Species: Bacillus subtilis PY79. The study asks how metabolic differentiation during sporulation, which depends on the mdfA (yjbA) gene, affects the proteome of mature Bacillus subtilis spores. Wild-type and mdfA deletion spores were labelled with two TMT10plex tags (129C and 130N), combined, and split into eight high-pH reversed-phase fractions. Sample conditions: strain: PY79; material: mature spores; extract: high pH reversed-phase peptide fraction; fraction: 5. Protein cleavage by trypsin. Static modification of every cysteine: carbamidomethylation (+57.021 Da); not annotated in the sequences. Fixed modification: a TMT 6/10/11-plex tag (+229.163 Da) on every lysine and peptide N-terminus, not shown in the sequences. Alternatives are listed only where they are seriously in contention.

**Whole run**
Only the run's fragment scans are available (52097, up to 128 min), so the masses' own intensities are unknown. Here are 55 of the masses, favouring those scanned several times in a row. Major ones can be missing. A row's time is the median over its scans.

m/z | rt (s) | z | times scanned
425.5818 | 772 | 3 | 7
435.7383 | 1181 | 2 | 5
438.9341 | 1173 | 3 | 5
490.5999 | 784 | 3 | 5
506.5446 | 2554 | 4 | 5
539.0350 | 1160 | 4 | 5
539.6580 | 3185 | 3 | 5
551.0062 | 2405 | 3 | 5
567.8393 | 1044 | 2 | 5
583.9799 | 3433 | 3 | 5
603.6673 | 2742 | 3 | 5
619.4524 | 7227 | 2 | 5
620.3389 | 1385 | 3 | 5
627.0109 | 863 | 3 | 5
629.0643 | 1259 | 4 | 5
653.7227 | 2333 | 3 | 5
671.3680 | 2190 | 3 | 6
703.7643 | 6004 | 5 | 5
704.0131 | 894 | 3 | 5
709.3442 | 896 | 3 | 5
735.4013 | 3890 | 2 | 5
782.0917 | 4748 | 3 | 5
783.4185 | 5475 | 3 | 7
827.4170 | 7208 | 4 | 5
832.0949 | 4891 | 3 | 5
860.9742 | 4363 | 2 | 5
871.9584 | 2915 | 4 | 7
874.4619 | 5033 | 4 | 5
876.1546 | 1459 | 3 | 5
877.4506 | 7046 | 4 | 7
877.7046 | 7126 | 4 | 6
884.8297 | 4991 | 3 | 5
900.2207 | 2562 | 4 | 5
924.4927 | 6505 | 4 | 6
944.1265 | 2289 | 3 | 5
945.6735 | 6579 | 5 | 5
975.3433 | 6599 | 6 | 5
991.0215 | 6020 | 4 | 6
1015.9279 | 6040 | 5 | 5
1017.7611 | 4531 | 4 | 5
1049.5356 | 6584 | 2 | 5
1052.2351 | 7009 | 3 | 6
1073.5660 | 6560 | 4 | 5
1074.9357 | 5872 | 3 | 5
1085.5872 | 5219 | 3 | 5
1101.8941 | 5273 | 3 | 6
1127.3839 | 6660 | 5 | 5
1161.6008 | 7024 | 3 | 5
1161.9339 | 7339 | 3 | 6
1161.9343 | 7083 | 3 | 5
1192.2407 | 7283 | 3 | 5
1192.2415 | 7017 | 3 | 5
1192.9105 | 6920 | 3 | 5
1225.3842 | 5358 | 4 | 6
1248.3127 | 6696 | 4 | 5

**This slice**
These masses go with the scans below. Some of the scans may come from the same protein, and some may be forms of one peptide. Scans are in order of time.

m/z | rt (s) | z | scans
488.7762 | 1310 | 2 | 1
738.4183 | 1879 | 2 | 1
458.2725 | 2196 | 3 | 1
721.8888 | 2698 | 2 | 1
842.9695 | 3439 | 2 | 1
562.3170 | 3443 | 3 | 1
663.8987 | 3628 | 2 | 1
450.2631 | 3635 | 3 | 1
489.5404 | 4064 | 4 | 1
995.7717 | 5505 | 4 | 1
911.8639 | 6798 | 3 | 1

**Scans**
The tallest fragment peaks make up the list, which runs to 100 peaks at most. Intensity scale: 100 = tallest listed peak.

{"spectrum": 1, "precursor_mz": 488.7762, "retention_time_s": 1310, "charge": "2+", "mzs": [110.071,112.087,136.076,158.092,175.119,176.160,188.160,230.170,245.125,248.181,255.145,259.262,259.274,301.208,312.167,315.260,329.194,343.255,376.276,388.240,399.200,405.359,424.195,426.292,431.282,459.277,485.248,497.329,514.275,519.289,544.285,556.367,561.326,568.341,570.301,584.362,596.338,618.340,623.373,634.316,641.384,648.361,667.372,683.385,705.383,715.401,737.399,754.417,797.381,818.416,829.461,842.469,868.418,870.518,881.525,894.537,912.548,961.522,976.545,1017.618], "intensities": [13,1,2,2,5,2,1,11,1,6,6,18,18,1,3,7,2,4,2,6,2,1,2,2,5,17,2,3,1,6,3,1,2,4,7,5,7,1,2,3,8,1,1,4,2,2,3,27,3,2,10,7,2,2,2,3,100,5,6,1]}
Possible identities:
* LM(ox)ASGPR (confidence 0.90)
Protein: Aspartate ammonia-lyase (ansB, P26899)
Interpreted peaks: 112.087 [immonium R-NH3], 158.092 [y1-NH3], 175.119 [y1], 230.170 [intact tag], 255.145 [y2-NH3], 312.167 [y3-NH3], 315.260 [a1], 329.194 [y3], 343.255 [b1], 399.200 [y4-NH3], 426.292 [b2-CH4SO], 497.329 [b3-CH4SO], 561.326 [b3], 570.301 [y6-CH4SO], 584.362 [b4-CH4SO], 641.384 [b5-CH4SO], 648.361 [b4], 705.383 [b5], 976.545 [precursor]

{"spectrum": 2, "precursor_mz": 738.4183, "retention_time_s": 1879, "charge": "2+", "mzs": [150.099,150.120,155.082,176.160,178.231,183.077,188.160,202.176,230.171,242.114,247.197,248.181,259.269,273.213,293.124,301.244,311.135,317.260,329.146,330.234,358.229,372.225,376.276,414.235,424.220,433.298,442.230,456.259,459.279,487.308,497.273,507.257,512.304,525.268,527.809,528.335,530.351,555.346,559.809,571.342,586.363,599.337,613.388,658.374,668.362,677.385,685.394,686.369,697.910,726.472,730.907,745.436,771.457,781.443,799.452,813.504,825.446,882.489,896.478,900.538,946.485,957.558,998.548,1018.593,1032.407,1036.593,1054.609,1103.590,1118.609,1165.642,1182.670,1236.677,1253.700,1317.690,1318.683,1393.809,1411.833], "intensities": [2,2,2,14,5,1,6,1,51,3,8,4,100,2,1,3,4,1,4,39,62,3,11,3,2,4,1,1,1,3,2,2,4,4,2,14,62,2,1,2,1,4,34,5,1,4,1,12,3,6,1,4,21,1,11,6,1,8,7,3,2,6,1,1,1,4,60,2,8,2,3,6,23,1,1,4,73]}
Possible identities:
* QPGSSIM(ox)PGK (confidence 0.99)
Protein: Aspartate ammonia-lyase (ansB, P26899)
Interpreted peaks: 230.171 [intact tag], 242.114 [int PGS], 329.146 [int PGSS], 330.234 [a1], 358.229 [b1], 376.276 [y1], 433.298 [y2], 442.230 [int PGSSI], 512.304 [b3], 527.809 [y9-CH4SO^2], 530.351 [y3], 559.809 [y9^2], 571.342 [a4], 599.337 [b4], 613.388 [y4-CH4SO], 658.374 [a5], 668.362 [b5-H2O], 677.385 [y4], 686.369 [b5], 726.472 [y5-CH4SO], 771.457 [a6], 781.443 [b6-H2O], 799.452 [b6], 813.504 [y6-CH4SO], 882.489 [b7-CH4SO], 900.538 [y7-CH4SO], 946.485 [b7], 957.558 [y8-CH4SO], 1054.609 [y9-CH4SO], 1118.609 [y9]

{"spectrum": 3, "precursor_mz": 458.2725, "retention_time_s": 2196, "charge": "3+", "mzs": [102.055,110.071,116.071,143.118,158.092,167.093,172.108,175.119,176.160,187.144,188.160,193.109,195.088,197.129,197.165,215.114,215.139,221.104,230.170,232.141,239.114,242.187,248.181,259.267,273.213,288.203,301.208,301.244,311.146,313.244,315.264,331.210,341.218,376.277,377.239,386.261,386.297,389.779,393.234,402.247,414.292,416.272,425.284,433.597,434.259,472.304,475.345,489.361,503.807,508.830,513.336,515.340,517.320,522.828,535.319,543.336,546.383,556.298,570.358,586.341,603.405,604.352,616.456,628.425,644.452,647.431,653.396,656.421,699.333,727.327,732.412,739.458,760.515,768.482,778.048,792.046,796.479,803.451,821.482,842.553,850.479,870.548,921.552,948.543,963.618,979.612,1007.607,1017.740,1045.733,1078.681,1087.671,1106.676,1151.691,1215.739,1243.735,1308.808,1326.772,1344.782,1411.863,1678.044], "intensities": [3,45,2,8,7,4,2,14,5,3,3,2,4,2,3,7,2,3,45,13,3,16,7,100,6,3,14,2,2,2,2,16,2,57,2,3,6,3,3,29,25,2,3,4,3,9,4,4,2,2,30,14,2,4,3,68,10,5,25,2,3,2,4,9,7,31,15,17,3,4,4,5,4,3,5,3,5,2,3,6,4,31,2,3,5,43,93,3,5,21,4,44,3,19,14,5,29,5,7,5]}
Possible identities:
* ALEIM(ox)GHK (confidence 0.99)
Protein: Aspartate ammonia-lyase (ansB, P26899)
Interpreted peaks: 102.055 [immonium E], 110.071 [immonium H], 230.170 [intact tag], 273.213 [a1], 301.208 [b1], 376.277 [y1], 386.297 [a2], 414.292 [b2], 513.336 [y2], 515.340 [a3], 543.336 [b3], 570.358 [y3], 628.425 [a4], 653.396 [y4-CH4SO], 656.421 [b4], 739.458 [b5-CH4SO], 796.479 [b6-CH4SO], 803.451 [b5]

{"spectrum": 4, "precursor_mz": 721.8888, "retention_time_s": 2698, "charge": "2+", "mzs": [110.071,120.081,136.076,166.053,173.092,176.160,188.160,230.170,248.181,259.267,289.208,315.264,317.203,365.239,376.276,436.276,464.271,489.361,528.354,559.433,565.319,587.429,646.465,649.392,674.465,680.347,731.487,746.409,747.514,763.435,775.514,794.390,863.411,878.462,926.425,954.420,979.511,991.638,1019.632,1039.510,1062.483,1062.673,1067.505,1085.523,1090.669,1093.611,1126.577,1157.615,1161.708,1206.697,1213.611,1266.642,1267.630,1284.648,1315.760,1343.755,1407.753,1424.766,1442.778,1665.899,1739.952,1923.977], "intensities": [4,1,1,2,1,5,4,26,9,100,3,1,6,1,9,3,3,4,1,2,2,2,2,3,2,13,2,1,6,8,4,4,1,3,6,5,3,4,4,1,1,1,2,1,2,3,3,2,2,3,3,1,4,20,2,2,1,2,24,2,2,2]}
Possible identities:
* SFTDNCLK (confidence 0.99)
Protein: Aspartate ammonia-lyase (ansB, P26899)
Interpreted peaks: 120.081 [immonium F], 230.170 [intact tag], 289.208 [a1], 317.203 [b1], 376.276 [y1], 436.276 [a2], 464.271 [b2], 489.361 [y2], 565.319 [b3], 649.392 [y3], 680.347 [b4], 746.409 [y4-NH3], 763.435 [y4], 794.390 [b5], 878.462 [y5], 926.425 [a6], 954.420 [b6], 979.511 [y6], 1039.510 [a7], 1067.505 [b7], 1126.577 [y7], 1442.778 [precursor]

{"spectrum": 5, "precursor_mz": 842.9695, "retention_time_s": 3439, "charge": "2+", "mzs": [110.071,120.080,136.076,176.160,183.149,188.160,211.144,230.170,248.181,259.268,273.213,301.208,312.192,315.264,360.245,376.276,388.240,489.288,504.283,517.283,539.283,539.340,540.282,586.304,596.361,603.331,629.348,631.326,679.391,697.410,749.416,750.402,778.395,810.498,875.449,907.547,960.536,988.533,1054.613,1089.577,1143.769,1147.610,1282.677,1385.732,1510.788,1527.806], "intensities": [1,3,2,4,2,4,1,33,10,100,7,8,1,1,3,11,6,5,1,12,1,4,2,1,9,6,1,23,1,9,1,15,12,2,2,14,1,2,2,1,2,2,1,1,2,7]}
Possible identities:
* ASENFPITGYK (confidence 0.99)
Protein: Aspartate ammonia-lyase (ansB, P26899)
Interpreted peaks: 120.080 [immonium F], 136.076 [immonium Y], 183.149 [int PI-CO], 211.144 [int PI], 230.170 [intact tag], 273.213 [a1], 301.208 [b1], 312.192 [int PIT], 360.245 [a2], 376.276 [y1], 388.240 [b2], 489.288 [a3], 517.283 [b3], 539.340 [y2], 596.361 [y3], 603.331 [a4], 631.326 [b4], 697.410 [y4], 750.402 [a5], 778.395 [b5], 810.498 [y5], 875.449 [b6], 907.547 [y6], 960.536 [a7], 988.533 [b7], 1054.613 [y7], 1089.577 [b8]

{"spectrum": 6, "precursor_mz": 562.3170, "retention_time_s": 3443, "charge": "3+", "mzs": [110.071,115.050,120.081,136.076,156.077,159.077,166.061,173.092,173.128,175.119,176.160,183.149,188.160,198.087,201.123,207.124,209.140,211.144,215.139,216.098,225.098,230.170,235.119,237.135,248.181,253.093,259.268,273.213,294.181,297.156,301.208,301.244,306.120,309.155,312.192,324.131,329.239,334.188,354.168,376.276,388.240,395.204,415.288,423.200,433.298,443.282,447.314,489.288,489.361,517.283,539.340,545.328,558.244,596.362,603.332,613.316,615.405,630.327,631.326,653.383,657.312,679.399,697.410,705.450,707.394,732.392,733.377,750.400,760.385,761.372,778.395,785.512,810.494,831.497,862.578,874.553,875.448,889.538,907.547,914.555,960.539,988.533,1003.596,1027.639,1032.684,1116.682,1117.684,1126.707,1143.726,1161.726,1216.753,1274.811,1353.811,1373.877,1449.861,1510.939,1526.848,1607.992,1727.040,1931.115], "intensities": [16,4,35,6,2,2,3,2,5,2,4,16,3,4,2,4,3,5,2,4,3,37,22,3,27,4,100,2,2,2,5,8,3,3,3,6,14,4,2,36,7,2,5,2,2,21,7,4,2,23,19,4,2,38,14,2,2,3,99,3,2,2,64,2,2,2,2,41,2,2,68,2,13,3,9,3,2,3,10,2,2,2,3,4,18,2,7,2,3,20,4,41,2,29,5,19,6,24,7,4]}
The same neutral mass as scan 5, at another charge and at about the same time. Recurring here: that scan's b6, b7, y1, y2, y3, y4, y5 and y6.
Possible identities:
* ASENFPITGYK (confidence 0.99)
Protein: Aspartate ammonia-lyase (ansB, P26899)
Interpreted peaks: 120.081 [immonium F], 136.076 [immonium Y], 159.077 [int TG], 183.149 [int PI-CO], 211.144 [int PI], 215.139 [int IT], 230.170 [intact tag], 273.213 [a1], 294.181 [int PIT-H2O], 301.208 [b1], 312.192 [int PIT], 376.276 [y1], 388.240 [b2], 489.288 [a3], 517.283 [b3], 539.340 [y2], 596.362 [y3], 603.332 [a4], 613.316 [b4-H2O], 631.326 [b4], 679.399 [y4-H2O], 697.410 [y4], 750.400 [a5], 760.385 [b5-H2O], 761.372 [b5-NH3], 778.395 [b5], 810.494 [y5], 875.448 [b6], 889.538 [y6-H2O], 907.547 [y6], 960.539 [a7], 988.533 [b7]

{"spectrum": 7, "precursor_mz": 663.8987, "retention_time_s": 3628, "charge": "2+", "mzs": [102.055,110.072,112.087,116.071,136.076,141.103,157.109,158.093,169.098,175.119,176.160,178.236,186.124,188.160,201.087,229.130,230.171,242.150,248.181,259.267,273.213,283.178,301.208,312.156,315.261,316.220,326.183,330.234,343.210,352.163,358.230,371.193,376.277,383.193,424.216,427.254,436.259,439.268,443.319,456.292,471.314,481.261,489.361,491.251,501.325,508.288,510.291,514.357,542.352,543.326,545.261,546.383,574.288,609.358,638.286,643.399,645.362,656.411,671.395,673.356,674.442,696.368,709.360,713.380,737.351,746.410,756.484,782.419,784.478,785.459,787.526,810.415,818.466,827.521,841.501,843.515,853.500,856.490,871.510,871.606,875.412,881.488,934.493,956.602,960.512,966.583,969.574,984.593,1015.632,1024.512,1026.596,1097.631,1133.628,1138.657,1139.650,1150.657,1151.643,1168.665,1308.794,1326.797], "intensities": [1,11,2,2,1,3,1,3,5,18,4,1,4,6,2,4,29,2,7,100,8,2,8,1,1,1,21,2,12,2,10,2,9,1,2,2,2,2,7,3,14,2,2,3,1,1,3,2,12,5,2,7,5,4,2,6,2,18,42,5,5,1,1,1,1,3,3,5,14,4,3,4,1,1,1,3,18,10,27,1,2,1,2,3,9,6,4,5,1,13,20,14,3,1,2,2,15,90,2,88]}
Possible identities:
* AGLAEISLPAR (confidence 0.99)
Protein: Aspartate ammonia-lyase (ansB, P26899)
Interpreted peaks: 102.055 [immonium E], 112.087 [immonium R-NH3], 157.109 [y1-H2O], 158.093 [y1-NH3], 175.119 [y1], 229.130 [y2-NH3], 230.171 [intact tag], 242.150 [int GLA], 273.213 [a1], 301.208 [b1], 326.183 [y3-NH3], 330.234 [a2], 343.210 [y3], 358.230 [b2], 371.193 [int GLAE], 427.254 [int LAEI], 439.268 [y4-NH3], 443.319 [a3], 456.292 [y4], 471.314 [b3], 514.357 [a4], 542.352 [b4], 543.326 [y5], 643.399 [a5], 656.411 [y6], 671.395 [b5], 756.484 [a6], 784.478 [b6], 785.459 [y7], 843.515 [a7], 853.500 [b7-H2O], 856.490 [y8], 871.510 [b7], 956.602 [a8], 966.583 [b8-H2O], 969.574 [y9], 984.593 [b8], 1026.596 [y10], 1326.797 [precursor]

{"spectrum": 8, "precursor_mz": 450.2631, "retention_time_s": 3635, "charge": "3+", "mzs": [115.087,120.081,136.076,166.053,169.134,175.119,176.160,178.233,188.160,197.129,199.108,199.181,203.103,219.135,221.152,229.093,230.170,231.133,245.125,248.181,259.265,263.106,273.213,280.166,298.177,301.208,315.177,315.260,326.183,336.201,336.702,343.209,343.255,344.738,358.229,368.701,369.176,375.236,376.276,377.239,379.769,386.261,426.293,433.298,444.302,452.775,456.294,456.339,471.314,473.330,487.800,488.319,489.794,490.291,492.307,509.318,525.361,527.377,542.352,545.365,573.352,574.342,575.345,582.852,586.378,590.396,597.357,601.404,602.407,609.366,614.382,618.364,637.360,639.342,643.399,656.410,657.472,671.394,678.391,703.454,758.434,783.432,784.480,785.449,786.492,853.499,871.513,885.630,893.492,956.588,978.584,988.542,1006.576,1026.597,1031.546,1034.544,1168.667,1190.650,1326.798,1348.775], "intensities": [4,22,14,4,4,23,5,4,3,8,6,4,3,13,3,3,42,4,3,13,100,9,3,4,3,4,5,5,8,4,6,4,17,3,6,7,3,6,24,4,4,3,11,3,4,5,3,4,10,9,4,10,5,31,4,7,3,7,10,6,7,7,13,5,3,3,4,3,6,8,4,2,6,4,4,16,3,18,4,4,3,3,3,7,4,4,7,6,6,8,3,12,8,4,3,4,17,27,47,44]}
Possible identities: unknown

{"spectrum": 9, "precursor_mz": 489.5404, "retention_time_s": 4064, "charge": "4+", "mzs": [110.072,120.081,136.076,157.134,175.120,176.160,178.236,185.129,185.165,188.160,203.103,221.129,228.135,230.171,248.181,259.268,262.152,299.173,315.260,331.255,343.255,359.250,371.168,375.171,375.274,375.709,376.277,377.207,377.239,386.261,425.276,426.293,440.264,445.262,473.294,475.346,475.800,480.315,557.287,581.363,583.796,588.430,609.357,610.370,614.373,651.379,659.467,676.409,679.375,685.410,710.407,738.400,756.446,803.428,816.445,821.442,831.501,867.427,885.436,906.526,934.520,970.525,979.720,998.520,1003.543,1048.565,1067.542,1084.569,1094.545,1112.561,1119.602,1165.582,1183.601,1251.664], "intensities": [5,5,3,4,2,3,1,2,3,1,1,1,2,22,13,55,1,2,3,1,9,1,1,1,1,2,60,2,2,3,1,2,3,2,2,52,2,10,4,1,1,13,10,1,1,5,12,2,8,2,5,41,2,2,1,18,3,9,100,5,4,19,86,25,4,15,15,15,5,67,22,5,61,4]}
Possible identities:
* IHEEM(ox)INALAIVK (confidence 0.99)
Protein: Aspartate ammonia-lyase (ansB, P26899)
Interpreted peaks: 110.072 [immonium H], 157.134 [int AL-CO], 185.129 [int AL], 228.135 [int IN], 230.171 [intact tag], 299.173 [int INA], 315.260 [a1], 343.255 [b1], 359.250 [y1-NH3], 375.171 [int M(ox)IN], 376.277 [y1], 475.346 [y2], 480.315 [b2], 581.363 [a3], 583.796 [b8-NH3^2], 588.430 [y3], 609.357 [b3], 659.467 [y4], 710.407 [a4], 738.400 [b4], 821.442 [b5-CH4SO], 867.427 [b5-H2O], 885.436 [b5], 934.520 [b6-CH4SO], 970.525 [a6], 998.520 [b6], 1048.565 [b7-CH4SO], 1084.569 [a7], 1094.545 [b7-H2O], 1112.561 [b7], 1119.602 [b8-CH4SO], 1165.582 [b8-H2O], 1183.601 [b8]

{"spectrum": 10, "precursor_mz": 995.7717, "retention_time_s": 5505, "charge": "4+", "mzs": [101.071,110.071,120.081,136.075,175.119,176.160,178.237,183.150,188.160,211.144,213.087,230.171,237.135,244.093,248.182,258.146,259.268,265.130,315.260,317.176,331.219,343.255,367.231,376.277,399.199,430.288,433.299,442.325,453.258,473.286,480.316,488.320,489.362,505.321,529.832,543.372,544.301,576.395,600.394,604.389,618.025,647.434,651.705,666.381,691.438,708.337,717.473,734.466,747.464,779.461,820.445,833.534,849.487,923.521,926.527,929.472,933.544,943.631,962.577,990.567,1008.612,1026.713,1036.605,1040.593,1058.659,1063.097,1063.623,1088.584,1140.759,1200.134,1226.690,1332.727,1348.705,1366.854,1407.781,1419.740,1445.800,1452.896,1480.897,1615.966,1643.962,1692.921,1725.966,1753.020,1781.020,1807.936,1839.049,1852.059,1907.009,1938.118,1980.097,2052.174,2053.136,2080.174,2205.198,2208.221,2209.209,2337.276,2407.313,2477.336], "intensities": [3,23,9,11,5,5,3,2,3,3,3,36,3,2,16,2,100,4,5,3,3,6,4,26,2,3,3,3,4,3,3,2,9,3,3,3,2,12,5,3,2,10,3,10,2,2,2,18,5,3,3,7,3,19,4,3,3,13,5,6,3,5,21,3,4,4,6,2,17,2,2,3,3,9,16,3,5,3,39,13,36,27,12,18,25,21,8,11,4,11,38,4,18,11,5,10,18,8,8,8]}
Possible identities:
* HLADISGLPLVGADHLVDATQNTDAYTEVSASLK (confidence 0.90)
Protein: Aspartate ammonia-lyase (ansB, P26899)
Interpreted peaks: 101.071 [immonium Q], 110.071 [immonium H], 136.075 [immonium Y], 230.171 [intact tag], 244.093 [int GAD], 258.146 [int ISG], 367.231 [b1], 376.277 [y1], 453.258 [b7-H2O^2], 480.316 [b2], 489.362 [y2], 576.395 [y3], 647.434 [y4], 666.381 [b4], 734.466 [y5], 779.461 [b5], 833.534 [y6], 923.521 [b7], 962.577 [y7], 1008.612 [a8], 1036.605 [b8], 1063.623 [y8], 1226.690 [y9], 1725.966 [b15], 1839.049 [b16], 1938.118 [b17], 2053.136 [b18]
Apparently also in the isolation window: LVLNKNPENYHAEVEQASFGTGVLVDGLDFSDDKLLQGR [z=5] - 175.119 [y1], 442.325 [b2], 473.286 [y4], 943.631 [y6], 1026.713 [b5], 1058.659 [y7], 1140.759 [b6], 1366.854 [b8], 1407.781 [y10], 1480.897 [b9], 1643.962 [b10], 1692.921 [y13], 1781.020 [b11], 1852.059 [b12], 1907.009 [y15], 2080.174 [b14], 2209.209 [b15], 2337.276 [b16]

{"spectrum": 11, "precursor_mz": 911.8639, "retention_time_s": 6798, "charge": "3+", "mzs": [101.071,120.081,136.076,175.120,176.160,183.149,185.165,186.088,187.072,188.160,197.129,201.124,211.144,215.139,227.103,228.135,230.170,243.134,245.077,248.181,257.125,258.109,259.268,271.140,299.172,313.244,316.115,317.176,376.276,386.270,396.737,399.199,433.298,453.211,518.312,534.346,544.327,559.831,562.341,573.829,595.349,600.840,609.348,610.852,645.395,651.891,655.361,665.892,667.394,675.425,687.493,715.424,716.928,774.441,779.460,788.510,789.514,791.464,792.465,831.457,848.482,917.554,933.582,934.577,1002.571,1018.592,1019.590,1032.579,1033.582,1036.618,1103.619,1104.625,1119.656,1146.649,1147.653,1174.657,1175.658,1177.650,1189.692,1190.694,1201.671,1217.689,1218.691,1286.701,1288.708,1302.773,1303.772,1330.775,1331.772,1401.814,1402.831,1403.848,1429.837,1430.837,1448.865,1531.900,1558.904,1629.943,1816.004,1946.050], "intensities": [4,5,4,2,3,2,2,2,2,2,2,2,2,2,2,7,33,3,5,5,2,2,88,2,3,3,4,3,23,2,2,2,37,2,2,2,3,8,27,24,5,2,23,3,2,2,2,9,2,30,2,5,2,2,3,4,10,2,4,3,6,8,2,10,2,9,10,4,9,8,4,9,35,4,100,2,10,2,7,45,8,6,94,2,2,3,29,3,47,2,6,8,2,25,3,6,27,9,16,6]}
Possible identities:
* RLYEGIGQAIVQAADEILEGK at M+2 (confidence 0.80)
* RLYEGIGQAIVQ(deam)AADEILEGK at M+1 (confidence 0.10)
Protein: Aspartate ammonia-lyase (ansB, P26899)
Interpreted peaks (first sequence): 101.071 [immonium Q], 136.076 [immonium Y], 228.135 [int GIG], 230.170 [intact tag], 257.125 [int GQA], 258.109 [int AAD], 271.140 [int QAA], 299.172 [int IGQ], 316.115 [int ADE], 376.276 [y1], 386.270 [b1], 433.298 [y2], 544.327 [y3-H2O], 562.341 [y3], 573.829 [b8^2], 600.840 [b9-NH3^2], 609.348 [b9^2], 645.395 [b3-NH3], 665.892 [b10^2], 675.425 [y4], 715.424 [b11^2], 774.441 [b4-NH3], 779.460 [b12^2], 788.510 [y5], 789.514 [y5 isotope], 791.464 [b4], 792.465 [b4 isotope], 831.457 [b5-NH3], 848.482 [b5], 917.554 [y6], 1018.592 [b7], 1019.590 [b7 isotope], 1032.579 [y7], 1033.582 [y7 isotope], 1103.619 [y8], 1104.625 [y8 isotope], 1146.649 [b8], 1147.653 [b8 isotope], 1174.657 [y9], 1175.658 [y9 isotope], 1189.692 [a9], 1190.694 [a9 isotope], 1217.689 [b9], 1218.691 [b9 isotope], 1302.773 [a10], 1303.772 [a10 isotope], 1330.775 [b10], 1331.772 [b10 isotope], 1429.837 [b11], 1430.837 [b11 isotope]

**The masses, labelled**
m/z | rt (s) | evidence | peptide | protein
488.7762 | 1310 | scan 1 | LM(ox)ASGPR | ansB
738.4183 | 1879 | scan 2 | QPGSSIM(ox)PGK | ansB
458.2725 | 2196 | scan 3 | ALEIM(ox)GHK | ansB
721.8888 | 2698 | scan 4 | SFTDNCLK | ansB
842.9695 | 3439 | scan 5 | ASENFPITGYK | ansB
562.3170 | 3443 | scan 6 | ASENFPITGYK | ansB
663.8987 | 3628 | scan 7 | AGLAEISLPAR | ansB
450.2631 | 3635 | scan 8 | not assigned | -
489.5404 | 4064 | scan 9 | IHEEM(ox)INALAIVK | ansB
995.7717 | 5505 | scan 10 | HLADISGLPLVGADHLVDATQNTDAYTEVSASLK | ansB
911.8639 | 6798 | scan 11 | RLYEGIGQAIVQAADEILEGK at M+2 (uncertain) | ansB

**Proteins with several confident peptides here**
- Scans 1, 2, 3, 4, 5, 6, 7, 9, 10 and 11: 9 peptides of Aspartate ammonia-lyase (ansB, P26899). These scans cover residues 33-56, 68-88, 118-125, 252-285, 300-327 and 385-392 of its 475 residues.